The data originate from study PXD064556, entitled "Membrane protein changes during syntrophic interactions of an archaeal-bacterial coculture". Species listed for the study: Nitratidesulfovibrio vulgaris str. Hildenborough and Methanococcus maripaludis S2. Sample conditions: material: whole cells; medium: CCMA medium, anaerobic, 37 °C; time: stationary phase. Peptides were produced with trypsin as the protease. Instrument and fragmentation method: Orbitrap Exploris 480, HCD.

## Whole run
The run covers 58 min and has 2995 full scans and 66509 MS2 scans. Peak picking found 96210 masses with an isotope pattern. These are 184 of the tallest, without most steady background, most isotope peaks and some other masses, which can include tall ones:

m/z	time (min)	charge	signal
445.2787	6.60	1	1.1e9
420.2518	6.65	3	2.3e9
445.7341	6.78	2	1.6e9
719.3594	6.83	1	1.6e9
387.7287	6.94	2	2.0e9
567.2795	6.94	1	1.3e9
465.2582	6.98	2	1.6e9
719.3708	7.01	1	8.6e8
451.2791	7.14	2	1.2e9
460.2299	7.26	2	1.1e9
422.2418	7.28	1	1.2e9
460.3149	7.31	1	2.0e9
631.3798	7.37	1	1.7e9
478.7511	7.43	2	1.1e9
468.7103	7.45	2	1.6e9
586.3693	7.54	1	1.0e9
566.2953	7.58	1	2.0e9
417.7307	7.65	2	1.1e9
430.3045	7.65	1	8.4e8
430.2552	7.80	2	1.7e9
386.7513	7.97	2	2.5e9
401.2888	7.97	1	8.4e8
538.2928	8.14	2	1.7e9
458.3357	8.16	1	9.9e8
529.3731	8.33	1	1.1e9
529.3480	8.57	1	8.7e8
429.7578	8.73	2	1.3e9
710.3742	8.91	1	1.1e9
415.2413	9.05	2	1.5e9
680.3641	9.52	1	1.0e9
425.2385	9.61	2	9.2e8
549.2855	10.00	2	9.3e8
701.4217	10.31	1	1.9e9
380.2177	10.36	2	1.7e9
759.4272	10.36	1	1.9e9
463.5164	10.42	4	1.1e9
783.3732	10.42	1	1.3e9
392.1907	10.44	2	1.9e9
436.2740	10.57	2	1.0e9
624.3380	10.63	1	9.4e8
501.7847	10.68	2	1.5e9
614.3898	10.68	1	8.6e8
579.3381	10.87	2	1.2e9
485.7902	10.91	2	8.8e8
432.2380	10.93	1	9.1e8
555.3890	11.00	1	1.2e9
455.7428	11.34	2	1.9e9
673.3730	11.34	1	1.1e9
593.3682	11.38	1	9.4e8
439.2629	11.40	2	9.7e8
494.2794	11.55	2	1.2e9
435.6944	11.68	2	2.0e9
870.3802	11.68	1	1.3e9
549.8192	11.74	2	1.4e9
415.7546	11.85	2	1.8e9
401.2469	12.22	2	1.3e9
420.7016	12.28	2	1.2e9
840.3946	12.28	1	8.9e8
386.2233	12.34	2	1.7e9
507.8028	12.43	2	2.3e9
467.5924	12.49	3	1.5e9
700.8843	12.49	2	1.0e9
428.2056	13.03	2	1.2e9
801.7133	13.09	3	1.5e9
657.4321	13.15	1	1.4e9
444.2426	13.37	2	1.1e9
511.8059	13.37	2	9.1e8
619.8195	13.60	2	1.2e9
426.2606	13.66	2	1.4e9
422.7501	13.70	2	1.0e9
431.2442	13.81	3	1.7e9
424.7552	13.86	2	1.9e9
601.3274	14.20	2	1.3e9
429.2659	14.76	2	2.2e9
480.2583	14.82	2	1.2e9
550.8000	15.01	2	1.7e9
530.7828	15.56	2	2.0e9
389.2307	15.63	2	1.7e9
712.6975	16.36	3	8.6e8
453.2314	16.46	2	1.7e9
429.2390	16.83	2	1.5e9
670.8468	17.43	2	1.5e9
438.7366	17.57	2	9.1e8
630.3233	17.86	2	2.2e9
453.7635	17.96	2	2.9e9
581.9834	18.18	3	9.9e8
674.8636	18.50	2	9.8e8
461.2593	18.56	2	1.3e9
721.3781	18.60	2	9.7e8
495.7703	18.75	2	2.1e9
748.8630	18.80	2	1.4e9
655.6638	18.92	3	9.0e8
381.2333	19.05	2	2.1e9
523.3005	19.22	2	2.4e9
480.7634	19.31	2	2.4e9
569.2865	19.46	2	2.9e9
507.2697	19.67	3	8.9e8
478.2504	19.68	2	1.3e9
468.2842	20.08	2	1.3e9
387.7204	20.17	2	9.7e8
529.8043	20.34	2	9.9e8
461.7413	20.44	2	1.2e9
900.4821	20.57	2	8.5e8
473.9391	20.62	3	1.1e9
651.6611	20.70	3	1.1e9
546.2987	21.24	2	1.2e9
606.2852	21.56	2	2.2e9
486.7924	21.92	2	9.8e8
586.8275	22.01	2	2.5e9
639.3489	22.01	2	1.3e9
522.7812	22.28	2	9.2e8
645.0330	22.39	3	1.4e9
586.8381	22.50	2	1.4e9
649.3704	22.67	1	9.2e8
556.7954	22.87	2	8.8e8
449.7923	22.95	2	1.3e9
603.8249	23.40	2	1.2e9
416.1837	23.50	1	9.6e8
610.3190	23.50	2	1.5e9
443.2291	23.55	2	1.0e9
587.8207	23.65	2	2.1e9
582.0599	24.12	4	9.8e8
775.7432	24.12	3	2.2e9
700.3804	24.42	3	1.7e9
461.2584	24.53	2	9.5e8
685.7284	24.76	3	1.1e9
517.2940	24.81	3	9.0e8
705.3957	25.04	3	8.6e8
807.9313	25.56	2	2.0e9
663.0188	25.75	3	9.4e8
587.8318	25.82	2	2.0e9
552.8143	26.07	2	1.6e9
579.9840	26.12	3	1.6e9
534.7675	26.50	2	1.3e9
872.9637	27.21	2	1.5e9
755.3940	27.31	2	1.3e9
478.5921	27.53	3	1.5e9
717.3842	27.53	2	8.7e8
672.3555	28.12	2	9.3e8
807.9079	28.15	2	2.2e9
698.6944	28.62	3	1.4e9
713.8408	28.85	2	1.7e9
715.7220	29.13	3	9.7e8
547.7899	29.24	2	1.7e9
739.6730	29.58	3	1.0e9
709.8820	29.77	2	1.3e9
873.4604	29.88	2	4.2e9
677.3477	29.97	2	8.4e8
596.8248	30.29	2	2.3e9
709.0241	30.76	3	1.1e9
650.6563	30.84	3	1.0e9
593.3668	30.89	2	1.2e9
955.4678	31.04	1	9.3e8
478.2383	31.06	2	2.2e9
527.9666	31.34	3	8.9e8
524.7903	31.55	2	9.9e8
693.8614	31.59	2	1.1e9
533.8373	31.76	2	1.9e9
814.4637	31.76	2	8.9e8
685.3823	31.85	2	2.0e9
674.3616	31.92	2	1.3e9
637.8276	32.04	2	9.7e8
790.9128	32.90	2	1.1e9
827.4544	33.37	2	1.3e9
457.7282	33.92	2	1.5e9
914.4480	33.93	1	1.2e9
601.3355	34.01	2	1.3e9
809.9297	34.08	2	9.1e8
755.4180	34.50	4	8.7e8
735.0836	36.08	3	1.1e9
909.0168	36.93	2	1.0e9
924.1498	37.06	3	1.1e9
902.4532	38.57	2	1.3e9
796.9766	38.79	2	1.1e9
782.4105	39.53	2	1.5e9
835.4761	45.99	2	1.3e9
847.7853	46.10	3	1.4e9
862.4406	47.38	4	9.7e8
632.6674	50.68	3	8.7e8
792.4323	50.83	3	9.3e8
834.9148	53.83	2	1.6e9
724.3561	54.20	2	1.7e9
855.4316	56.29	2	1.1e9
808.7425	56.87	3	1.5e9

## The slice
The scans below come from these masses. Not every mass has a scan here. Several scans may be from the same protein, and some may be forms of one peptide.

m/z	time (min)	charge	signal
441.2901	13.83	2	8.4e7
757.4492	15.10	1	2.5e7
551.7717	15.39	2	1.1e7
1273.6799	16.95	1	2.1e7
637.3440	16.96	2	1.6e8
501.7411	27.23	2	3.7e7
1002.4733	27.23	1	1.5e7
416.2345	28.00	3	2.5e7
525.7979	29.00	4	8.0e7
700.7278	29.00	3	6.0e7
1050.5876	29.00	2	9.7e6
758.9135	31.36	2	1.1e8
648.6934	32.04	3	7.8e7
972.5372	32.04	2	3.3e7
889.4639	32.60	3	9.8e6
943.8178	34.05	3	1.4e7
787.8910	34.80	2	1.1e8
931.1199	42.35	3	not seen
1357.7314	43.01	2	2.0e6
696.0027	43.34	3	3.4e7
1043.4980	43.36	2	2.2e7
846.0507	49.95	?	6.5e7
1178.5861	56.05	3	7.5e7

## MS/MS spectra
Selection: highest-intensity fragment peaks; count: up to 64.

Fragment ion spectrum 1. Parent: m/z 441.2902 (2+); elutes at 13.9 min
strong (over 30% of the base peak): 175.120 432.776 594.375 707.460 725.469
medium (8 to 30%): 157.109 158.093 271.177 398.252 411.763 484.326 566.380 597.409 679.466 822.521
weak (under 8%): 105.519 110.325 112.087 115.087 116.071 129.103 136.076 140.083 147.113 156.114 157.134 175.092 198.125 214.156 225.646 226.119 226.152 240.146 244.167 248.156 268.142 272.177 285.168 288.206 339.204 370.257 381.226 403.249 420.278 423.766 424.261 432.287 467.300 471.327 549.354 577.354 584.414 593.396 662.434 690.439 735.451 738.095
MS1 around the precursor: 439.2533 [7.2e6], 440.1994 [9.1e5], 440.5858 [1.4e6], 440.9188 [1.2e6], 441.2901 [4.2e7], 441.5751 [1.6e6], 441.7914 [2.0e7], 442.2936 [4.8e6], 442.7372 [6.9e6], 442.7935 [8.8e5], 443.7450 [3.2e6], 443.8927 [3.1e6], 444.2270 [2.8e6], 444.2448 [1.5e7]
Putative IDs:
1. RQLPVLR | 99%
Protein: Probable periplasmic serine endoprotease DegP-like (DVU_1468, Q72C16, Nitratidesulfovibrio vulgaris)
Assigned peaks: {"175.120": "y1", "288.206": "y2", "484.326": "y4", "597.409": "y5", "725.469": "y6", "285.168": "b2", "398.252": "b3", "248.156": "b4^2", "594.375": "b5", "707.460": "b6", "157.109": "y1-H2O", "158.093": "y1-NH3", "271.177": "y2-NH3", "467.300": "y4-NH3", "268.142": "b2-NH3", "381.226": "b3-NH3", "577.354": "b5-NH3", "690.439": "b6-NH3", "370.257": "a3", "566.380": "a5", "679.466": "a6", "432.287": "parent-H2O^2", "432.776": "parent-NH3^2", "339.204": "int(QLP)", "112.087": "immonium R-NH3"}

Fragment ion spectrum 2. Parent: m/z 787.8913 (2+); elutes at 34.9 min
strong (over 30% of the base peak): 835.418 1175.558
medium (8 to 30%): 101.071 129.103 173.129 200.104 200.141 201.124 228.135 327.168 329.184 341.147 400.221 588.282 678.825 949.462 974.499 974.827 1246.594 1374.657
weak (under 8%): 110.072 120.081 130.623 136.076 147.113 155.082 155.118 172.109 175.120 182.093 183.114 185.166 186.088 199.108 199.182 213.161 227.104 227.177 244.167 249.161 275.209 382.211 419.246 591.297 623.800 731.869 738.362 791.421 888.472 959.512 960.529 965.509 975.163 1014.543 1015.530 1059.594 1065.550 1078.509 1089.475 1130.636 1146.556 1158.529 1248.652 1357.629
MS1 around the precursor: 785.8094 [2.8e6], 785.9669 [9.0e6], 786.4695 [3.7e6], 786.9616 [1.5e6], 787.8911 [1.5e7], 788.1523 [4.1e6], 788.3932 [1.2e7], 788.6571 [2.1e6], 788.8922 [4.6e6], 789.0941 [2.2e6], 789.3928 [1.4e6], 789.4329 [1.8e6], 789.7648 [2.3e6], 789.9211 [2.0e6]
Putative IDs:
1. TVQAPENPFGDMLR | 99%
Protein: Probable periplasmic serine endoprotease DegP-like (DVU_1468, Q72C16, Nitratidesulfovibrio vulgaris)
Assigned peaks: {"175.120": "y1", "419.246": "y3", "591.297": "y5", "738.362": "y6", "835.418": "y7", "949.462": "y8", "1078.509": "y9", "1175.558": "y10", "588.282": "y10^2", "1246.594": "y11", "623.800": "y11^2", "1374.657": "y12", "201.124": "b2", "329.184": "b3", "400.221": "b4", "1158.529": "y10-NH3", "1357.629": "y12-NH3", "678.825": "y12-H2O^2", "183.114": "b2-H2O", "382.211": "b4-H2O", "173.129": "a2", "172.109": "int(QA-CO)", "199.108": "int(PE-CO)", "200.104": "int(QA)", "200.141": "int(VQ-CO)", "227.104": "int(PE)", "228.135": "int(VQ)", "341.147": "int(PEN)", "101.071": "immonium Q", "120.081": "immonium F"}

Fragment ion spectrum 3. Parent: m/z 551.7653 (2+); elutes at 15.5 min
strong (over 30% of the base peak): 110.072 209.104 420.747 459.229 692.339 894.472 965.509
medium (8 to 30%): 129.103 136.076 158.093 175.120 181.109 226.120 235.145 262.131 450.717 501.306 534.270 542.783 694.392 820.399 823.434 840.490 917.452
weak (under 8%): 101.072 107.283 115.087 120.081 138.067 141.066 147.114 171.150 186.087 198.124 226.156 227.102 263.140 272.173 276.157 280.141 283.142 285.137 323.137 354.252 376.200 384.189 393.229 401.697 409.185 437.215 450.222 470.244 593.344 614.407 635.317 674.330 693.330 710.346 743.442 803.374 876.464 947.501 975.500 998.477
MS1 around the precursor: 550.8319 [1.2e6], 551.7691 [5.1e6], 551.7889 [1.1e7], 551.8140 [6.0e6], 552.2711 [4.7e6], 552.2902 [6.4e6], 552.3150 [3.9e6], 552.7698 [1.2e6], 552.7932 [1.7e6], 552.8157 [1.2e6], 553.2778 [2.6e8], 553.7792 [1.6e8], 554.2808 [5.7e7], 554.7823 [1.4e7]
Putative IDs:
1. NAPQGTPFDR | 90%
Protein: Probable periplasmic serine endoprotease DegP-like (DVU_1468, Q72C16, Nitratidesulfovibrio vulgaris)
Assigned peaks: {"175.120": "y1", "437.215": "y3", "534.270": "y4", "635.317": "y5", "692.339": "y6", "820.399": "y7", "917.452": "y8", "459.229": "y8^2", "186.087": "b2", "283.142": "b3", "674.330": "y6-H2O", "803.374": "y7-NH3", "401.697": "y7-H2O^2", "450.222": "y8-H2O^2", "450.717": "y8-NH3^2", "158.093": "a2", "384.189": "int(PQGT)", "101.072": "immonium Q", "120.081": "immonium F"}
Likely interfering peptide: HAAETSIFAR, 2+, precursor 551.79. Ions: b2 209.104, b3 280.141, y3 393.229, b4 409.185, y5 593.344, y6 694.392, b7 710.346, y7 823.434, y8 894.472, y9 965.509

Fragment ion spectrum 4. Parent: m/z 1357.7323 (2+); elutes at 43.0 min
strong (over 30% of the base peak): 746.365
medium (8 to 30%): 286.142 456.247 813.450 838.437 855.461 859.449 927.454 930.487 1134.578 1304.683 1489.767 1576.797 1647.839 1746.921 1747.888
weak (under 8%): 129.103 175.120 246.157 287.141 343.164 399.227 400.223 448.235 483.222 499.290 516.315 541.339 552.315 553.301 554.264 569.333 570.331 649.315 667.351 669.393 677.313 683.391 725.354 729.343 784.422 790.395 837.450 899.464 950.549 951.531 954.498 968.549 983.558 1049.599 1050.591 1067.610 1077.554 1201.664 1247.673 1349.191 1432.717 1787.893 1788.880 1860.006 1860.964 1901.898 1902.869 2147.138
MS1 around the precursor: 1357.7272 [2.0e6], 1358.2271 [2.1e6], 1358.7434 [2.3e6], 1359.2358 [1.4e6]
Putative IDs:
1. GEVIGINTAIVASGQGIGFAIPSNMAAR | 99%
Protein: Probable periplasmic serine endoprotease DegP-like (DVU_1468, Q72C16, Nitratidesulfovibrio vulgaris)
Assigned peaks: {"175.120": "y1", "246.157": "y2", "448.235": "y4", "649.315": "y6", "746.365": "y7", "859.449": "y8", "930.487": "y9", "1077.554": "y10", "1134.578": "y11", "1247.673": "y12", "1304.683": "y13", "1489.767": "y15", "1576.797": "y16", "1647.839": "y17", "1860.006": "y19", "286.142": "b3", "399.227": "b4", "456.247": "b5", "569.333": "b6", "784.422": "b8", "855.461": "b9", "968.549": "b10", "1067.610": "b11", "729.343": "y7-NH3", "837.450": "b9-H2O", "838.437": "b9-NH3", "1049.599": "b11-H2O", "1050.591": "b11-NH3", "541.339": "a6", "400.223": "int(INTA)"}
Likely interfering peptide: MQGFNVLHPMGWDAFGLPAENAAIK, 2+, precursor 1357.67. Ions: y5 516.315, b6 677.313, b7 790.395, y8 813.450, b8 927.454, y10 983.558, y12 1201.664, y17 1787.893, b17 1901.898

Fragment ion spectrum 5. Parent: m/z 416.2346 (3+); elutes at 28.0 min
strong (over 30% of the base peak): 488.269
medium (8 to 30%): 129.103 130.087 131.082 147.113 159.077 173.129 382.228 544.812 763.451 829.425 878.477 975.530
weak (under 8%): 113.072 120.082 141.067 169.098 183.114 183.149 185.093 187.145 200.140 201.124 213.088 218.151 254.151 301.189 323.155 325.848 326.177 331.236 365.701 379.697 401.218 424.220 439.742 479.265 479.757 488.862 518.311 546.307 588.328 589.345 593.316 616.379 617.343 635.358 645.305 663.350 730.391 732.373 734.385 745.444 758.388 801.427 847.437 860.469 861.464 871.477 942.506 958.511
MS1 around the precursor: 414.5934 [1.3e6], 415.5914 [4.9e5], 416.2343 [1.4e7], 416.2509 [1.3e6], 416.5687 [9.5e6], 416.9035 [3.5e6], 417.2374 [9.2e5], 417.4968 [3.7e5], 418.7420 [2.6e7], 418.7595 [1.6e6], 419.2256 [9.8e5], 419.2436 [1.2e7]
Putative IDs:
1. ASLPDFRELAK | 99%
Protein: Probable periplasmic serine endoprotease DegP-like (DVU_1468, Q72C16, Nitratidesulfovibrio vulgaris)
Assigned peaks: {"147.113": "y1", "218.151": "y2", "331.236": "y3", "616.379": "y5", "763.451": "y6", "382.228": "y6^2", "878.477": "y7", "439.742": "y7^2", "975.530": "y8", "488.269": "y8^2", "325.848": "y8^3", "544.812": "y9^2", "588.328": "y10^2", "159.077": "b2", "129.103": "y1-H2O", "130.087": "y1-NH3", "200.140": "y2-H2O", "201.124": "y2-NH3", "745.444": "y6-H2O", "860.469": "y7-H2O", "958.511": "y8-NH3", "479.265": "y8-H2O^2", "479.757": "y8-NH3^2", "141.067": "b2-H2O", "254.151": "b3-H2O", "131.082": "a2", "185.093": "int(PD-CO)", "213.088": "int(PD)", "546.307": "int(FREL)", "645.305": "int(PDFRE)", "758.388": "int(PDFREL)", "120.082": "immonium F"}

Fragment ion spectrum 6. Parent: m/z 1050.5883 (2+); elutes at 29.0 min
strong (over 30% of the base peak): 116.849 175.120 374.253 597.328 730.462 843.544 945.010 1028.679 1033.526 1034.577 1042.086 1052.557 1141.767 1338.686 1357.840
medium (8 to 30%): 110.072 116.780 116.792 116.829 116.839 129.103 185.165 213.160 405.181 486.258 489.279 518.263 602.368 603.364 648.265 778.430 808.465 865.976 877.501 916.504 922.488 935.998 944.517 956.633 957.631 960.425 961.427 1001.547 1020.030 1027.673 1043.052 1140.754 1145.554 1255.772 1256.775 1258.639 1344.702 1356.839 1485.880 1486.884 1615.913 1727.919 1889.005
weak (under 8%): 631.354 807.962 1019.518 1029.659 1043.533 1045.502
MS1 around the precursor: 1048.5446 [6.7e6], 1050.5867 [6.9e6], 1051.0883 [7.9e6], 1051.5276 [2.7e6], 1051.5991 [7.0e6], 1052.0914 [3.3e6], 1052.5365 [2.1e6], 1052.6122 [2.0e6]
Putative IDs:
1. VIGTDEETDLALLKIDAKR | 99%
Protein: Probable periplasmic serine endoprotease DegP-like (DVU_1468, Q72C16, Nitratidesulfovibrio vulgaris)
Assigned peaks: {"175.120": "y1", "374.253": "y3", "489.279": "y4", "602.368": "y5", "730.462": "y6", "843.544": "y7", "956.633": "y8", "1027.673": "y9", "1140.754": "y10", "1255.772": "y11", "1356.839": "y12", "1485.880": "y13", "807.962": "y14^2", "944.517": "y17^2", "213.160": "b2", "486.258": "b5", "960.425": "b9", "935.998": "y17-NH3^2", "185.165": "a2", "1042.086": "parent-NH3^2", "957.631": "y8+i"}

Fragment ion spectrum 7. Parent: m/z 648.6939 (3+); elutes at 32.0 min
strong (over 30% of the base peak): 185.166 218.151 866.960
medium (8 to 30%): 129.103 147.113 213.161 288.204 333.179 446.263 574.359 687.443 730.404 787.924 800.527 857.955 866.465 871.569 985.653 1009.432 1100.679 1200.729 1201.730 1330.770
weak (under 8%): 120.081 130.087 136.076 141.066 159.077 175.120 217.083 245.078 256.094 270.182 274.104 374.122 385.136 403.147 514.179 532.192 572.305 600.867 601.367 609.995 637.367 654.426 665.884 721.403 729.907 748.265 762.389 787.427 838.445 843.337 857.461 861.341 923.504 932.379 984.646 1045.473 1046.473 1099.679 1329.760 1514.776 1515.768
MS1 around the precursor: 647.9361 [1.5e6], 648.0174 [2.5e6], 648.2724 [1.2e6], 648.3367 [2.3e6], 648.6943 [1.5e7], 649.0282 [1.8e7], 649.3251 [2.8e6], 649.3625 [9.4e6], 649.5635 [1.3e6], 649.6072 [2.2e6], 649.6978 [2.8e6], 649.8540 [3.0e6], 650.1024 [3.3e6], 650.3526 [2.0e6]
Compared with scan 6, the neutral mass is about 156.10 Da lighter. Recurring here: scan 6's b2. Moved by the same mass: that scan's y3 to 218.151 (y2 here), y4 to 333.179 (y3 here), y5 to 446.263 (y4 here), y6 to 574.359 (y5 here), y7 to 687.443 (y6 here).
Putative IDs:
1. VIGTDEETDLALLKIDAK | 99%
Protein: Probable periplasmic serine endoprotease DegP-like (DVU_1468, Q72C16, Nitratidesulfovibrio vulgaris)
Assigned peaks: {"147.113": "y1", "218.151": "y2", "333.179": "y3", "446.263": "y4", "574.359": "y5", "687.443": "y6", "800.527": "y7", "871.569": "y8", "984.646": "y9", "1099.679": "y10", "1200.729": "y11", "600.867": "y11^2", "1329.760": "y12", "729.907": "y13^2", "787.427": "y14^2", "866.465": "y16^2", "213.161": "b2", "270.182": "b3", "129.103": "y1-H2O", "130.087": "y1-NH3", "721.403": "y13-NH3^2", "857.461": "y16-H2O^2", "185.166": "a2", "141.066": "int(GT-H2O)", "159.077": "int(GT)", "217.083": "int(TD)", "245.078": "int(DE)", "256.094": "int(GTD-H2O)", "274.104": "int(GTD)", "374.122": "int(DEE)", "403.147": "int(GTDE)", "601.367": "y11^2+i", "985.653": "y9+i", "1201.730": "y11+i"}

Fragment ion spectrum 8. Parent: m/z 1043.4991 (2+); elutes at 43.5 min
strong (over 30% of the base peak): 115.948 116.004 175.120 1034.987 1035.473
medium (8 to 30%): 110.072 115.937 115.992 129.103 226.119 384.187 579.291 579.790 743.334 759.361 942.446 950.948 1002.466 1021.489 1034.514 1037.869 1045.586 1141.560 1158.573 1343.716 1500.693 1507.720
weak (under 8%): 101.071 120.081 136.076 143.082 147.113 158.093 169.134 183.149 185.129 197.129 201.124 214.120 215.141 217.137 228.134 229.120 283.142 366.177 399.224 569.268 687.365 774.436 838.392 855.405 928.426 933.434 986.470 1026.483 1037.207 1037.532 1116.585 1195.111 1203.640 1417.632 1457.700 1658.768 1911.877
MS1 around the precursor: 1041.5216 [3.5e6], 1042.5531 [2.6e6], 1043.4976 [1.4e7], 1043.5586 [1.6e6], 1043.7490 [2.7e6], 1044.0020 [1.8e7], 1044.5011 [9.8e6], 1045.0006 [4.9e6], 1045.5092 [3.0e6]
Relative to scan 3, the neutral mass is about 983.47 Da heavier. Shared peaks include that scan's b3 and y1. Moved by the same mass, divided by the ion's charge: that scan's y8^2 to 950.948 (y15^2 here).
Putative IDs:
1. NAPQGTPFDRFFEQFER | 99%
Protein: Probable periplasmic serine endoprotease DegP-like (DVU_1468, Q72C16, Nitratidesulfovibrio vulgaris)
Assigned peaks: {"175.120": "y1", "579.291": "y4", "855.405": "y6", "1002.466": "y7", "1158.573": "y8", "579.790": "y8^2", "759.361": "y11^2", "838.392": "y13^2", "950.948": "y15^2", "986.470": "y16^2", "283.142": "b3", "569.268": "b6", "928.426": "b9", "1507.720": "b13", "1911.877": "b16", "1141.560": "y8-NH3", "1500.693": "y11-NH3", "1658.768": "y13-NH3", "942.446": "y15-NH3^2", "158.093": "a2", "1034.987": "parent-NH3^2", "226.119": "int(PQ)", "384.187": "int(PQGT)", "101.071": "immonium Q", "120.081": "immonium F"}

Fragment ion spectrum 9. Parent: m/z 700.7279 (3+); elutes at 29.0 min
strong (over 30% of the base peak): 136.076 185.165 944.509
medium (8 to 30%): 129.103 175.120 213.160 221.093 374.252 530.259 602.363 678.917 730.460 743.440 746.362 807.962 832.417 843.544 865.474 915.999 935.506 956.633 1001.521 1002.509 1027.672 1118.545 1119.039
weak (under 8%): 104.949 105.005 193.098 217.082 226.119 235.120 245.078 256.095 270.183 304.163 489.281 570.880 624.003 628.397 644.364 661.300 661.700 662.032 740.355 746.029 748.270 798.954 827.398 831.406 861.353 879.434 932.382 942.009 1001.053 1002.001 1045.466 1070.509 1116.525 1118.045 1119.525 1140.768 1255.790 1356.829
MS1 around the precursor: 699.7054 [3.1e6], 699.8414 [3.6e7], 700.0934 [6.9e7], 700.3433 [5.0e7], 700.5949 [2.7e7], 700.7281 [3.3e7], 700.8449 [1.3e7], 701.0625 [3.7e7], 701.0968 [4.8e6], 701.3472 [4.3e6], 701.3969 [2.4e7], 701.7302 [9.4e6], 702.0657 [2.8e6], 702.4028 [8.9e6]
Same neutral mass as scan 6, at another charge and at about the same time. Shared peaks include scan 6's y6, y7, y8, y9, y11, y12, y14^2 and y17^2.
Putative IDs:
1. VIGTDEETDLALLKIDAKR | 99%
Protein: Probable periplasmic serine endoprotease DegP-like (DVU_1468, Q72C16, Nitratidesulfovibrio vulgaris)
Assigned peaks: {"175.120": "y1", "374.252": "y3", "489.281": "y4", "602.363": "y5", "730.460": "y6", "843.544": "y7", "956.633": "y8", "1027.672": "y9", "570.880": "y10^2", "1255.790": "y11", "628.397": "y11^2", "1356.829": "y12", "678.917": "y12^2", "743.440": "y13^2", "807.962": "y14^2", "865.474": "y15^2", "915.999": "y16^2", "944.509": "y17^2", "1001.053": "y18^2", "213.160": "b2", "270.183": "b3", "798.954": "y14-H2O^2", "935.506": "y17-H2O^2", "185.165": "a2", "217.082": "int(TD)", "245.078": "int(DE)"}
Likely interfering peptide: YGVGSVPHTQFDESYKGIGLMPEER, 4+, precursor 699.84. Ions: b2 221.093, y2 304.163, y4 530.259, y5 661.300, y7 831.406, y9 1001.521

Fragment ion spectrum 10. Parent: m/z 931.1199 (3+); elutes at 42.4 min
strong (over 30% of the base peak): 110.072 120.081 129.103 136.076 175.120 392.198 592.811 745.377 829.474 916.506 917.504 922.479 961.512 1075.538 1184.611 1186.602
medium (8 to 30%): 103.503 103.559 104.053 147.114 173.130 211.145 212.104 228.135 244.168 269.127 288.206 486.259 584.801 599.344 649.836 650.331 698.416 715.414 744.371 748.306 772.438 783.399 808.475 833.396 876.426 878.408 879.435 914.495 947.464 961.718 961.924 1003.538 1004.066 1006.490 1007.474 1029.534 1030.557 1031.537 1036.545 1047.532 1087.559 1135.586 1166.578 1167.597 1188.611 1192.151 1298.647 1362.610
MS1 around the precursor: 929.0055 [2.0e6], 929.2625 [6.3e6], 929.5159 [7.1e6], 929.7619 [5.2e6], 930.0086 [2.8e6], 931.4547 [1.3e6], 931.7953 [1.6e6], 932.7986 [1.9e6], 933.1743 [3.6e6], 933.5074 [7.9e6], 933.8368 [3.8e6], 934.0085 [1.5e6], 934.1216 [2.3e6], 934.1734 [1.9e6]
Putative IDs:
1. SGPFDNFLQTDASINPGNSGGPLINMK | 90%
Protein: Probable periplasmic serine endoprotease DegP-like (DVU_1468, Q72C16, Nitratidesulfovibrio vulgaris)
Assigned peaks: {"147.114": "y1", "392.198": "y3", "715.414": "y6", "772.438": "y7", "829.474": "y8", "916.506": "y9", "1087.559": "y11", "1184.611": "y12", "592.811": "y12^2", "1298.647": "y13", "649.836": "y13^2", "878.408": "b8", "129.103": "y1-H2O", "1166.578": "y12-H2O", "1167.597": "y12-NH3", "1135.586": "y22-H2O^2", "748.306": "b7-NH3", "1362.610": "b13-H2O", "212.104": "int(GGP)", "269.127": "int(NPG)", "104.053": "immonium M", "120.081": "immonium F", "917.504": "y9+i"}

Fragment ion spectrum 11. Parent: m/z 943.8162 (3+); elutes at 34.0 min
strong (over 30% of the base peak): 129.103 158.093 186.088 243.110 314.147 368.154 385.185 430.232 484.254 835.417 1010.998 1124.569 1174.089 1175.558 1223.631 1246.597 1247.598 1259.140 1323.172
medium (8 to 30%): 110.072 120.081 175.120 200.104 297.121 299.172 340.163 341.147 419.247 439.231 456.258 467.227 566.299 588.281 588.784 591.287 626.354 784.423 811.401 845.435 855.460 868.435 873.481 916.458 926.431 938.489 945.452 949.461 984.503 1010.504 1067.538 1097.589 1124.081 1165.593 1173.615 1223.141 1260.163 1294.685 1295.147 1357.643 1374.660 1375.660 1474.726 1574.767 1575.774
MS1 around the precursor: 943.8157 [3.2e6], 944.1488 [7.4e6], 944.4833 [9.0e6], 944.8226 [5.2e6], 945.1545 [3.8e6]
Compared with scan 2, this peptide measures about 1254.66 Da heavier. Shared peaks include that scan's y1, y3, y7, y8, y10, y10^2, y11 and y12.
Putative IDs:
1. NAGAAVVNISTEKTVQAPENPFGDMLR | 99%
Protein: Probable periplasmic serine endoprotease DegP-like (DVU_1468, Q72C16, Nitratidesulfovibrio vulgaris)
Assigned peaks: {"175.120": "y1", "419.247": "y3", "835.417": "y7", "949.461": "y8", "1175.558": "y10", "588.281": "y10^2", "1246.597": "y11", "1374.660": "y12", "1574.767": "y14", "916.458": "y16^2", "1010.504": "y18^2", "1223.141": "y22^2", "186.088": "b2", "243.110": "b3", "314.147": "b4", "385.185": "b5", "484.254": "b6", "297.121": "b4-NH3", "368.154": "b5-NH3", "467.227": "b6-NH3", "566.299": "b7-NH3", "158.093": "a2", "456.258": "a6", "200.104": "int(QA)", "299.172": "int(VQA)", "341.147": "int(PEN)", "120.081": "immonium F", "588.784": "y10^2+i", "1010.998": "y18^2+i", "1247.598": "y11+i", "1375.660": "y12+i", "1575.774": "y14+i"}

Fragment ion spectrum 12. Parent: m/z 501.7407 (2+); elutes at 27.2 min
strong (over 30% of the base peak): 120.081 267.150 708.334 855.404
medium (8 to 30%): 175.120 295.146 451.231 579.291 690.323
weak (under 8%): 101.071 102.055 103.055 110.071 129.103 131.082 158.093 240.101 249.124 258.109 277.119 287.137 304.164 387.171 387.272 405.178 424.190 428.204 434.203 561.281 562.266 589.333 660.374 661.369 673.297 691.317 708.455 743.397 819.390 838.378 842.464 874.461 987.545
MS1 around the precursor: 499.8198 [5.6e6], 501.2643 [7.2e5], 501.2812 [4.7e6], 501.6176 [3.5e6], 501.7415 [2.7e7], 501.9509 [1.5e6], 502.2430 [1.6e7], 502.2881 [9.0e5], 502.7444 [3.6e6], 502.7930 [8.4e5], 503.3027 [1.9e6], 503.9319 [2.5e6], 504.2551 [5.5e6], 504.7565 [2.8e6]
Against scan 8, the neutral mass is about 1083.52 Da lighter. Shared peaks include scan 8's y1, y4 and y6.
Putative IDs:
1. FFEQFER | 99%
Protein: Probable periplasmic serine endoprotease DegP-like (DVU_1468, Q72C16, Nitratidesulfovibrio vulgaris)
Assigned peaks: {"175.120": "y1", "304.164": "y2", "451.231": "y3", "579.291": "y4", "708.334": "y5", "855.404": "y6", "428.204": "y6^2", "295.146": "b2", "424.190": "b3", "158.093": "y1-NH3", "287.137": "y2-NH3", "434.203": "y3-NH3", "561.281": "y4-H2O", "562.266": "y4-NH3", "690.323": "y5-H2O", "838.378": "y6-NH3", "267.150": "a2", "249.124": "int(FE-CO)", "258.109": "int(EQ)", "277.119": "int(FE)", "405.178": "int(FEQ)", "101.071": "immonium Q", "102.055": "immonium E", "120.081": "immonium F"}

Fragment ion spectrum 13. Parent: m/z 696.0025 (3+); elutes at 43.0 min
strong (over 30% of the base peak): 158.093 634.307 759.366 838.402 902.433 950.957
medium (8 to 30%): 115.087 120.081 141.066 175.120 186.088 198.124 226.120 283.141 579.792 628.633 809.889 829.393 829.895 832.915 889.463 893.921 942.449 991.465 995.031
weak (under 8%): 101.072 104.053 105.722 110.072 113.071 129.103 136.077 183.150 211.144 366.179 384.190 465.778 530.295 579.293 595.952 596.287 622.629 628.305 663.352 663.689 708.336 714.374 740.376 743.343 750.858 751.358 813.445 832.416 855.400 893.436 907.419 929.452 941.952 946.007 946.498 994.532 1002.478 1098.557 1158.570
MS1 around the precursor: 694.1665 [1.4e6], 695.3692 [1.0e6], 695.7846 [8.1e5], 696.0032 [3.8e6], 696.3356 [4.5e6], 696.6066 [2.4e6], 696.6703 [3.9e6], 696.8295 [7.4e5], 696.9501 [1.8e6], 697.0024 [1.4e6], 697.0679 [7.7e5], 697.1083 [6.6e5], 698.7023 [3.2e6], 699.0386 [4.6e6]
The same neutral mass as scan 8, in a different charge state. Recurring here: scan 8's y4, y6, y7, y8, y8^2, y11^2, y13^2 and y15^2.
Putative IDs:
1. NAPQGTPFDRFFEQFER | 99%
Protein: Probable periplasmic serine endoprotease DegP-like (DVU_1468, Q72C16, Nitratidesulfovibrio vulgaris)
Assigned peaks: {"175.120": "y1", "226.120": "y3^2", "579.293": "y4", "708.336": "y5", "855.400": "y6", "1002.478": "y7", "1158.570": "y8", "579.792": "y8^2", "759.366": "y11^2", "809.889": "y12^2", "838.402": "y13^2", "902.433": "y14^2", "950.957": "y15^2", "634.307": "y15^3", "186.088": "b2", "283.141": "b3", "628.305": "y9-H2O^2", "750.858": "y11-NH3^2", "829.393": "y13-H2O^2", "829.895": "y13-NH3^2", "893.921": "y14-NH3^2", "941.952": "y15-H2O^2", "942.449": "y15-NH3^2", "158.093": "a2", "384.190": "int(PQGT)", "101.072": "immonium Q", "120.081": "immonium F", "751.358": "y11-NH3^2+i"}

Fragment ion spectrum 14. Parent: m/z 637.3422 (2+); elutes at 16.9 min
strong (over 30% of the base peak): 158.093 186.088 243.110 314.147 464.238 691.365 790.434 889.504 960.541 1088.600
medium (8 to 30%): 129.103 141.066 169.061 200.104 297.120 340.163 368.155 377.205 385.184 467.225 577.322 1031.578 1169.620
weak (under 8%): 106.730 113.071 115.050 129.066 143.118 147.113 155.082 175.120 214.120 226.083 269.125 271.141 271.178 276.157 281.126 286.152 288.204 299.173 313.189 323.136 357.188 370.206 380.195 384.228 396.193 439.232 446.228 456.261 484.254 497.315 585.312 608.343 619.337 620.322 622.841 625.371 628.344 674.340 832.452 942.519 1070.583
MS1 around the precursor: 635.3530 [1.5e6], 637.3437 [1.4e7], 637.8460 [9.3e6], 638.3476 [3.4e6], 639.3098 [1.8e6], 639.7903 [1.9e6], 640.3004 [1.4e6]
Relative to scan 11, this peptide measures about 1555.76 Da lighter. Recurring here: that scan's b2, b3, b4, b5 and b6.
Putative IDs:
1. NAGAAVVNISTEK | 99%
Protein: Probable periplasmic serine endoprotease DegP-like (DVU_1468, Q72C16, Nitratidesulfovibrio vulgaris)
Assigned peaks: {"147.113": "y1", "276.157": "y2", "377.205": "y3", "464.238": "y4", "577.322": "y5", "691.365": "y6", "790.434": "y7", "889.504": "y8", "960.541": "y9", "1031.578": "y10", "1088.600": "y11", "186.088": "b2", "243.110": "b3", "314.147": "b4", "385.184": "b5", "484.254": "b6", "129.103": "y1-H2O", "446.228": "y4-H2O", "674.340": "y6-NH3", "1070.583": "y11-H2O", "169.061": "b2-NH3", "226.083": "b3-NH3", "297.120": "b4-NH3", "368.155": "b5-NH3", "467.225": "b6-NH3", "158.093": "a2", "286.152": "a4", "357.188": "a5", "456.261": "a6", "628.344": "parent-H2O^2", "129.066": "int(AG)", "200.104": "int(AGA)", "214.120": "int(VN)", "271.141": "int(AGAA)", "299.173": "int(GAAV)", "313.189": "int(VVN)", "384.228": "int(AVVN)"}

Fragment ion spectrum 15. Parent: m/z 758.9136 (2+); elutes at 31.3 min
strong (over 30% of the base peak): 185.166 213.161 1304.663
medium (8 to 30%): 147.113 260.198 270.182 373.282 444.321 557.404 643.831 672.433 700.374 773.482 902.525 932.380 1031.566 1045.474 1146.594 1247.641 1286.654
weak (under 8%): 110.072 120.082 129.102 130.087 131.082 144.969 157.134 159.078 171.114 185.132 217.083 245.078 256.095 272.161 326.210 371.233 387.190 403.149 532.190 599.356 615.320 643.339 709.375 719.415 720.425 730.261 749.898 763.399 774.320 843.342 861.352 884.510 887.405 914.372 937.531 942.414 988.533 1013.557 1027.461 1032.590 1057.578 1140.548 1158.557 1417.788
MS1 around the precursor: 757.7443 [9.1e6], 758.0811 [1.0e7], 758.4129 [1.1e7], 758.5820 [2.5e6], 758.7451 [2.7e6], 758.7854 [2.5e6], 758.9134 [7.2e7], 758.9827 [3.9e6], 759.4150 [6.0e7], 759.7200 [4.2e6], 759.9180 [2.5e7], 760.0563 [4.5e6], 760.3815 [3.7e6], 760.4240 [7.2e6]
Compared with scan 7, this peptide measures about 427.25 Da lighter. The peaks in common include scan 7's b2, b3 and y1. Shifted by that mass: scan 7's y6 to 260.198 (y2 here), y7 to 373.282 (y3 here), y8 to 444.321 (y4 here), y9 to 557.404 (y5 here), y10 to 672.433 (y6 here).
Putative IDs:
1. VIGTDEETDLALLK | 99%
Protein: Probable periplasmic serine endoprotease DegP-like (DVU_1468, Q72C16, Nitratidesulfovibrio vulgaris)
Assigned peaks: {"147.113": "y1", "260.198": "y2", "373.282": "y3", "444.321": "y4", "557.404": "y5", "672.433": "y6", "773.482": "y7", "902.525": "y8", "1031.566": "y9", "1146.594": "y10", "1247.641": "y11", "1304.663": "y12", "709.375": "y13^2", "213.161": "b2", "270.182": "b3", "371.233": "b4", "129.102": "y1-H2O", "130.087": "y1-NH3", "884.510": "y8-H2O", "1013.557": "y9-H2O", "615.320": "y11-H2O^2", "1286.654": "y12-H2O", "643.831": "y12-H2O^2", "700.374": "y13-H2O^2", "942.414": "b9-H2O", "185.166": "a2", "749.898": "parent-H2O^2", "131.082": "int(GT-CO)", "159.078": "int(GT)", "171.114": "int(IG)", "217.083": "int(TD)", "245.078": "int(DE)", "272.161": "int(IGT)", "387.190": "int(IGTD)", "403.149": "int(GTDE)"}

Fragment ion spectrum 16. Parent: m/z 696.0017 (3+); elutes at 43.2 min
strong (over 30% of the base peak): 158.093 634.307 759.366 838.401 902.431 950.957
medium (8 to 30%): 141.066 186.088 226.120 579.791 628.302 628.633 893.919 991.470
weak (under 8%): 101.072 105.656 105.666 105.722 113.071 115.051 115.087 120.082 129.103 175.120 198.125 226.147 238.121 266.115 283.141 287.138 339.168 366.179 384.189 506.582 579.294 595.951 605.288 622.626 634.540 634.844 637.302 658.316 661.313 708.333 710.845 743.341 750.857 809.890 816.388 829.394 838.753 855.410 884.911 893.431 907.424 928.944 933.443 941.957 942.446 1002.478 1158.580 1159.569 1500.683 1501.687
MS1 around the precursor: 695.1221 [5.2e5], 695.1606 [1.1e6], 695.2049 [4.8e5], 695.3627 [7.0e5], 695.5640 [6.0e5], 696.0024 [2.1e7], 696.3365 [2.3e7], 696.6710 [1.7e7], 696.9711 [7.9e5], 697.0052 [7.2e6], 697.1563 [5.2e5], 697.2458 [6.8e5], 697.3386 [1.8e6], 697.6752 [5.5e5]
The same neutral mass as scan 8, at another charge and at about the same time. Recurring here: that scan's y4, y6, y7, y8, y8^2, y11^2, y13^2 and y15^2.
Putative IDs:
1. NAPQGTPFDRFFEQFER | 99%
Protein: Probable periplasmic serine endoprotease DegP-like (DVU_1468, Q72C16, Nitratidesulfovibrio vulgaris)
Assigned peaks: {"175.120": "y1", "226.120": "y3^2", "579.294": "y4", "708.333": "y5", "855.410": "y6", "1002.478": "y7", "1158.580": "y8", "579.791": "y8^2", "637.302": "y9^2", "710.845": "y10^2", "759.366": "y11^2", "809.890": "y12^2", "838.401": "y13^2", "902.431": "y14^2", "950.957": "y15^2", "634.307": "y15^3", "186.088": "b2", "283.141": "b3", "287.138": "y2-NH3", "628.302": "y9-H2O^2", "750.857": "y11-NH3^2", "829.394": "y13-H2O^2", "893.431": "y14-H2O^2", "893.919": "y14-NH3^2", "941.957": "y15-H2O^2", "942.446": "y15-NH3^2", "266.115": "b3-NH3", "158.093": "a2", "384.189": "int(PQGT)", "101.072": "immonium Q", "120.082": "immonium F"}

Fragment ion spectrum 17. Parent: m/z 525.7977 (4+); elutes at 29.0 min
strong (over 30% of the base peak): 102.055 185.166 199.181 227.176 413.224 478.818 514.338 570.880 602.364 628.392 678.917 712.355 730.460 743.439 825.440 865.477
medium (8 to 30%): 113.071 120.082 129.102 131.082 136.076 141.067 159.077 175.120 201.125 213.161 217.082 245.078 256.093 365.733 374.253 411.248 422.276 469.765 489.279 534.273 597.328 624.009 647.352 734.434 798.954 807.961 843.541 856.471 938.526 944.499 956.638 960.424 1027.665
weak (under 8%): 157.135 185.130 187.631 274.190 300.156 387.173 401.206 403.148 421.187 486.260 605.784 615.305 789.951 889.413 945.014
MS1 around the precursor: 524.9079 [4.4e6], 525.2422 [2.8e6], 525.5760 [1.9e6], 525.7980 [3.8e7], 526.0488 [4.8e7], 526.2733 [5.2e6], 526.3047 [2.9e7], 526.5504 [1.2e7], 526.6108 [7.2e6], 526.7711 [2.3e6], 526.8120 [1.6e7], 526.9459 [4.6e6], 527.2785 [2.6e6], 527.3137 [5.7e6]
The same neutral mass as scan 9, in a different charge state and at about the same time. The peaks in common include that scan's y8, y9, y10^2, y11^2, y12^2, y13^2, y14^2 and y15^2.
Putative IDs:
1. VIGTDEETDLALLKIDAKR | 99%
Protein: Probable periplasmic serine endoprotease DegP-like (DVU_1468, Q72C16, Nitratidesulfovibrio vulgaris)
Assigned peaks: {"175.120": "y1", "374.253": "y3", "187.631": "y3^2", "489.279": "y4", "602.364": "y5", "730.460": "y6", "365.733": "y6^2", "843.541": "y7", "422.276": "y7^2", "956.638": "y8", "478.818": "y8^2", "1027.665": "y9", "514.338": "y9^2", "570.880": "y10^2", "628.392": "y11^2", "678.917": "y12^2", "743.439": "y13^2", "807.961": "y14^2", "865.477": "y15^2", "213.161": "b2", "486.260": "b5", "615.305": "b6", "960.424": "b9", "734.434": "y13-H2O^2", "798.954": "y14-H2O^2", "856.471": "y15-H2O^2", "185.166": "a2", "131.082": "int(GT-CO)", "141.067": "int(GT-H2O)", "157.135": "int(LA-CO)", "159.077": "int(GT)", "185.130": "int(LA)", "217.082": "int(TD)", "245.078": "int(DE)", "300.156": "int(DLA)", "401.206": "int(TDLA)", "403.148": "int(GTDE)", "102.055": "immonium E"}
Likely interfering peptide: ILLDWHVR, 2+, precursor 526.31. Ions: b2 227.176, y2 274.190, y3 411.248, y4 597.328, y5 712.355, y6 825.440, y7 938.526

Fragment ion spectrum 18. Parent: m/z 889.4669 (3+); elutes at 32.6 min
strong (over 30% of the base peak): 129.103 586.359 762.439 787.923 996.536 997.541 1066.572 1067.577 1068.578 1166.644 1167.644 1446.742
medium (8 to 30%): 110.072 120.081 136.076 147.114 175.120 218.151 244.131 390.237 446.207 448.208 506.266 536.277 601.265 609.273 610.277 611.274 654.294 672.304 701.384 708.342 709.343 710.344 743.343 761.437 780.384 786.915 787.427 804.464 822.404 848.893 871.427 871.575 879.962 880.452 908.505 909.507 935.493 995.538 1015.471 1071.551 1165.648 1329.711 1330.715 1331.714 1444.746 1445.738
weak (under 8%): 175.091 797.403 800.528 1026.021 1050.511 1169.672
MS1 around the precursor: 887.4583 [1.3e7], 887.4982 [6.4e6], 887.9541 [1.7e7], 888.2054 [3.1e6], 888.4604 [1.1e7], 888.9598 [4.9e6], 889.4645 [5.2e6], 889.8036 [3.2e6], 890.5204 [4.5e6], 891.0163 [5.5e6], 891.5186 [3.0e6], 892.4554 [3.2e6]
Compared with scan 7, the neutral mass is about 722.32 Da heavier. The peaks in common include that scan's y1, y2, y7, y8 and y14^2. Moved by the same mass: scan 7's b2 to 935.493 (b9 here).
Putative IDs:
1. SASYDAKVIGTDEETDLALLKIDAK | 90%
Protein: Probable periplasmic serine endoprotease DegP-like (DVU_1468, Q72C16, Nitratidesulfovibrio vulgaris)
Assigned peaks: {"147.114": "y1", "218.151": "y2", "800.528": "y7", "871.575": "y8", "787.427": "y14^2", "822.404": "b8", "935.493": "b9", "129.103": "y1-H2O", "136.076": "immonium Y"}

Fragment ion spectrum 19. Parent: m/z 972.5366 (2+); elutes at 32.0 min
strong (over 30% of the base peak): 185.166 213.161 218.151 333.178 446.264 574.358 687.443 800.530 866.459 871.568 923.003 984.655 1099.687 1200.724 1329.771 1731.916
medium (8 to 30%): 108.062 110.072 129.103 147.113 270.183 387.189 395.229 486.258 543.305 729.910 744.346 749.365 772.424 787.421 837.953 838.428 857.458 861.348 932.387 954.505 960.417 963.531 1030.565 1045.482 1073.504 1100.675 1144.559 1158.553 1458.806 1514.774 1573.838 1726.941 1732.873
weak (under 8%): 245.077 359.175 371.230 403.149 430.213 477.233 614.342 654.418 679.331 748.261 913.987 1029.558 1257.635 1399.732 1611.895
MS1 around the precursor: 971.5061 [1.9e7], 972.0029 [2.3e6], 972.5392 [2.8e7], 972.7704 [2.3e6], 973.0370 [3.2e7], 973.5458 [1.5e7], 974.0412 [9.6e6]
Same neutral mass as scan 7, in a different charge state and at about the same time. Shared peaks include scan 7's y8, y9, y10, y11, y12, y13^2, y14^2 and y16^2.
Putative IDs:
1. VIGTDEETDLALLKIDAK | 99%
Protein: Probable periplasmic serine endoprotease DegP-like (DVU_1468, Q72C16, Nitratidesulfovibrio vulgaris)
Assigned peaks: {"147.113": "y1", "218.151": "y2", "333.178": "y3", "446.264": "y4", "574.358": "y5", "687.443": "y6", "800.530": "y7", "871.568": "y8", "984.655": "y9", "1099.687": "y10", "1200.724": "y11", "1329.771": "y12", "1458.806": "y13", "729.910": "y13^2", "1573.838": "y14", "787.421": "y14^2", "837.953": "y15^2", "1731.916": "y16", "866.459": "y16^2", "923.003": "y17^2", "213.161": "b2", "270.183": "b3", "371.230": "b4", "486.258": "b5", "744.346": "b7", "960.417": "b9", "1073.504": "b10", "1257.635": "b12", "1611.895": "b15", "129.103": "y1-H2O", "857.458": "y16-H2O^2", "913.987": "y17-H2O^2", "185.166": "a2", "963.531": "parent-H2O^2", "245.077": "int(DE)", "387.189": "int(IGTD)", "403.149": "int(GTDE)"}

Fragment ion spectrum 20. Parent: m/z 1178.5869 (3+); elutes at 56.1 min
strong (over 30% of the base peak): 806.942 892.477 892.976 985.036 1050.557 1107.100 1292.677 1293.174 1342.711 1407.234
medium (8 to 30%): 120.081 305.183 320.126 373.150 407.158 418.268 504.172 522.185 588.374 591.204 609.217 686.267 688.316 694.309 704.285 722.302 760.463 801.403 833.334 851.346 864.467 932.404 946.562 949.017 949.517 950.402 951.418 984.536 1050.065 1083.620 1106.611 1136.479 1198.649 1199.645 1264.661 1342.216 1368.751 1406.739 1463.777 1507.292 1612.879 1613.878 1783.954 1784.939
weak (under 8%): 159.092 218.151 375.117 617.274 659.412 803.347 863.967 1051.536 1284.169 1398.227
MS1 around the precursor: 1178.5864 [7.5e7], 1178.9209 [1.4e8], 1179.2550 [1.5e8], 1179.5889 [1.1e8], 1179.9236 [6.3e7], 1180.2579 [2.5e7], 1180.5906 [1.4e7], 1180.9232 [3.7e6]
Putative IDs:
1. FGDSDSLEVGEWLMAIGNPFGLDHSVTAGILSAK | 99%
Protein: Probable periplasmic serine endoprotease DegP-like (DVU_1468, Q72C16, Nitratidesulfovibrio vulgaris)
Assigned peaks: {"218.151": "y2", "305.183": "y3", "418.268": "y4", "588.374": "y6", "659.412": "y7", "760.463": "y8", "946.562": "y10", "1083.620": "y11", "1198.649": "y12", "1368.751": "y14", "1612.879": "y16", "806.942": "y16^2", "863.967": "y17^2", "1783.954": "y18", "892.477": "y18^2", "949.017": "y19^2", "984.536": "y20^2", "1050.065": "y21^2", "1199.645": "y23^2", "1292.677": "y25^2", "1342.216": "y26^2", "1406.739": "y27^2", "320.126": "b3", "407.158": "b4", "522.185": "b5", "609.217": "b6", "722.302": "b7", "851.346": "b8", "1136.479": "b11", "1284.169": "y25-NH3^2", "504.172": "b5-H2O", "591.204": "b6-H2O", "704.285": "b7-H2O", "833.334": "b8-H2O", "932.404": "b9-H2O", "694.309": "a7", "373.150": "int(GEW)", "375.117": "int(GDSD)", "120.081": "immonium F", "159.092": "immonium W", "864.467": "y17^2+i", "892.976": "y18^2+i", "949.517": "y19^2+i", "985.036": "y20^2+i", "1293.174": "y25^2+i", "1613.878": "y16+i"}

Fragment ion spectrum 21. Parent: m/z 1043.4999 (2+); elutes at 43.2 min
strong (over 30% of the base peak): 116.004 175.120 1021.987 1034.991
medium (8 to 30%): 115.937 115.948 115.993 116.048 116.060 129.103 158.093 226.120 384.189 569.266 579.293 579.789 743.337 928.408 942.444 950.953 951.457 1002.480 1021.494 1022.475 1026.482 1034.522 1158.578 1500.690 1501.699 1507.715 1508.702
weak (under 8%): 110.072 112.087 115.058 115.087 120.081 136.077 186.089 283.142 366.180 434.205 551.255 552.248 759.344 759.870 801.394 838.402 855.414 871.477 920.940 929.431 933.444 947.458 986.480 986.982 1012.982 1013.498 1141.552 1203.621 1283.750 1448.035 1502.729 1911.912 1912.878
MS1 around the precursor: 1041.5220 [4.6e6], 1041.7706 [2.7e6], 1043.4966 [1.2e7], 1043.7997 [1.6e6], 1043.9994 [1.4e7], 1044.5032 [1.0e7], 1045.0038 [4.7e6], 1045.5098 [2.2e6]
The same neutral mass as scan 13, at another charge and at about the same time. Shared peaks include that scan's y1, y4, y6, y7, y8, y8^2, y13^2 and y15^2.
Putative IDs:
1. NAPQGTPFDRFFEQFER | 99%
Protein: Probable periplasmic serine endoprotease DegP-like (DVU_1468, Q72C16, Nitratidesulfovibrio vulgaris)
Assigned peaks: {"175.120": "y1", "579.293": "y4", "855.414": "y6", "1002.480": "y7", "1158.578": "y8", "579.789": "y8^2", "838.402": "y13^2", "950.953": "y15^2", "986.480": "y16^2", "186.089": "b2", "283.142": "b3", "569.266": "b6", "928.408": "b9", "1507.715": "b13", "1911.912": "b16", "434.205": "y3-NH3", "1141.552": "y8-NH3", "1500.690": "y11-NH3", "801.394": "y12-NH3^2", "942.444": "y15-NH3^2", "551.255": "b6-H2O", "552.248": "b6-NH3", "158.093": "a2", "1034.991": "parent-NH3^2", "226.120": "int(PQ)", "384.189": "int(PQGT)", "112.087": "immonium R-NH3", "120.081": "immonium F", "951.457": "y15^2+i", "986.982": "y16^2+i", "1501.699": "y11-NH3+i"}

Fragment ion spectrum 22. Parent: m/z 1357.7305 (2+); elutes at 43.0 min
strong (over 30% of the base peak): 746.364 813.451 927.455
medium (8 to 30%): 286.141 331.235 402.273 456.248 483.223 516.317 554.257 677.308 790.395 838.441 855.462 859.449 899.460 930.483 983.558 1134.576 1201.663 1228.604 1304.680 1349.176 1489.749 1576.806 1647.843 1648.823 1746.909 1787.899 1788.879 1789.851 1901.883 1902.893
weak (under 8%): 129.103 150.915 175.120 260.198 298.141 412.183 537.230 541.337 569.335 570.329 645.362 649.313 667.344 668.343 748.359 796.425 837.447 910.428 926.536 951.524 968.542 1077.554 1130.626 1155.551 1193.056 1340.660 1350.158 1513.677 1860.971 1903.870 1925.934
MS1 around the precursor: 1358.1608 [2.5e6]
The same precursor as scan 4 and at about the same time. Recurring here: scan 4's y8, y9, y10, y11, y13, y15, y16 and y17.
Putative IDs:
1. GEVIGINTAIVASGQGIGFAIPSNMAAR | 99%
Protein: Probable periplasmic serine endoprotease DegP-like (DVU_1468, Q72C16, Nitratidesulfovibrio vulgaris)
Assigned peaks: {"175.120": "y1", "649.313": "y6", "746.364": "y7", "859.449": "y8", "930.483": "y9", "1077.554": "y10", "1134.576": "y11", "1304.680": "y13", "1489.749": "y15", "1576.806": "y16", "1647.843": "y17", "1746.909": "y18", "286.141": "b3", "456.248": "b5", "569.335": "b6", "855.462": "b9", "968.542": "b10", "837.447": "b9-H2O", "838.441": "b9-NH3", "951.524": "b10-NH3", "541.337": "a6"}
Likely interfering peptide: MQGFNVLHPMGWDAFGLPAENAAIK, 2+, precursor 1357.67. Ions: y2 260.198, y3 331.235, y4 402.273, y5 516.317, y6 645.362, b6 677.308, b7 790.395, y8 813.451, y9 926.536, b8 927.455, y10 983.558, y11 1130.626, b10 1155.551, y12 1201.663, b13 1513.677, b17 1901.883

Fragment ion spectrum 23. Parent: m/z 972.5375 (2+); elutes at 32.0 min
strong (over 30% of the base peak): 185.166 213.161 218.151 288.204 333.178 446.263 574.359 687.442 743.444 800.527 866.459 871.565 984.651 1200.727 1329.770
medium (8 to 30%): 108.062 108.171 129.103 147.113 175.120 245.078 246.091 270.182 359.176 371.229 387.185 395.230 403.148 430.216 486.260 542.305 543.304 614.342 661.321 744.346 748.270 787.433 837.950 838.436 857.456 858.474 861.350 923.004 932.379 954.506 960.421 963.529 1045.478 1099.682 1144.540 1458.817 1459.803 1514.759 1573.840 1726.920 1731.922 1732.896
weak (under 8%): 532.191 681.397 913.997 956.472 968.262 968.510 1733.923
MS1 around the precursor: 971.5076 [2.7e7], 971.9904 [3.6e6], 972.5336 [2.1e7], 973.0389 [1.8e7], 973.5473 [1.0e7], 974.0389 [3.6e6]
The same neutral mass as scan 7, in a different charge state and at about the same time. The peaks in common include scan 7's y7, y8, y9, y10, y11, y12, y14^2 and y16^2.
Putative IDs:
1. VIGTDEETDLALLKIDAK | 99%
Protein: Probable periplasmic serine endoprotease DegP-like (DVU_1468, Q72C16, Nitratidesulfovibrio vulgaris)
Assigned peaks: {"147.113": "y1", "218.151": "y2", "333.178": "y3", "446.263": "y4", "574.359": "y5", "687.442": "y6", "800.527": "y7", "871.565": "y8", "984.651": "y9", "1099.682": "y10", "1200.727": "y11", "1329.770": "y12", "1458.817": "y13", "1573.840": "y14", "787.433": "y14^2", "837.950": "y15^2", "1731.922": "y16", "866.459": "y16^2", "923.004": "y17^2", "213.161": "b2", "270.182": "b3", "371.229": "b4", "486.260": "b5", "744.346": "b7", "960.421": "b9", "1144.540": "b11", "1726.920": "b16", "129.103": "y1-H2O", "857.456": "y16-H2O^2", "913.997": "y17-H2O^2", "185.166": "a2", "963.529": "parent-H2O^2", "245.078": "int(DE)", "403.148": "int(GTDE)"}

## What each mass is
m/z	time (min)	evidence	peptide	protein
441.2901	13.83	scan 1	RQLPVLR	Probable periplasmic serine endoprotease DegP-like (Q72C16)
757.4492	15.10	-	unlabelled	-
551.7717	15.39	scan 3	NAPQGTPFDR	Probable periplasmic serine endoprotease DegP-like (Q72C16)
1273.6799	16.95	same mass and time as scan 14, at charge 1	NAGAAVVNISTEK	Probable periplasmic serine endoprotease DegP-like (Q72C16)
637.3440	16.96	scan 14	NAGAAVVNISTEK	Probable periplasmic serine endoprotease DegP-like (Q72C16)
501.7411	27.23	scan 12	FFEQFER	Probable periplasmic serine endoprotease DegP-like (Q72C16)
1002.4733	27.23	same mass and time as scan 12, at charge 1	FFEQFER	Probable periplasmic serine endoprotease DegP-like (Q72C16)
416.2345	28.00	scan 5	ASLPDFRELAK	Probable periplasmic serine endoprotease DegP-like (Q72C16)
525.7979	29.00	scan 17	VIGTDEETDLALLKIDAKR	Probable periplasmic serine endoprotease DegP-like (Q72C16)
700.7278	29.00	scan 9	VIGTDEETDLALLKIDAKR	Probable periplasmic serine endoprotease DegP-like (Q72C16)
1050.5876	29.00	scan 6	VIGTDEETDLALLKIDAKR	Probable periplasmic serine endoprotease DegP-like (Q72C16)
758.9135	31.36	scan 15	VIGTDEETDLALLK	Probable periplasmic serine endoprotease DegP-like (Q72C16)
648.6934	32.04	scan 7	VIGTDEETDLALLKIDAK	Probable periplasmic serine endoprotease DegP-like (Q72C16)
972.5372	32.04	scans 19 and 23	VIGTDEETDLALLKIDAK	Probable periplasmic serine endoprotease DegP-like (Q72C16)
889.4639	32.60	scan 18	SASYDAKVIGTDEETDLALLKIDAK	Probable periplasmic serine endoprotease DegP-like (Q72C16)
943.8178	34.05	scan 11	NAGAAVVNISTEKTVQAPENPFGDMLR	Probable periplasmic serine endoprotease DegP-like (Q72C16)
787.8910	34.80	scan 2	TVQAPENPFGDMLR	Probable periplasmic serine endoprotease DegP-like (Q72C16)
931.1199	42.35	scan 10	SGPFDNFLQTDASINPGNSGGPLINMK	Probable periplasmic serine endoprotease DegP-like (Q72C16)
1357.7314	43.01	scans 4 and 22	GEVIGINTAIVASGQGIGFAIPSNMAAR	Probable periplasmic serine endoprotease DegP-like (Q72C16)
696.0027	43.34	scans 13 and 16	NAPQGTPFDRFFEQFER	Probable periplasmic serine endoprotease DegP-like (Q72C16)
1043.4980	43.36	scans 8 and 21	NAPQGTPFDRFFEQFER	Probable periplasmic serine endoprotease DegP-like (Q72C16)
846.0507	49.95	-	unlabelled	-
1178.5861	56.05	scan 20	FGDSDSLEVGEWLMAIGNPFGLDHSVTAGILSAK	Probable periplasmic serine endoprotease DegP-like (Q72C16)

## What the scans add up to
- Scans 1, 2, 3, 4, 5, 6, 7, 8, 9, 10, 11, 12, 13, 14, 15, 16, 17, 18, 19, 20, 21, 22 and 23: 15 peptides of Probable periplasmic serine endoprotease DegP-like (DVU_1468, Q72C16, Nitratidesulfovibrio vulgaris). These scans cover residues 26-80, 129-194 and 200-254 of its 482 residues.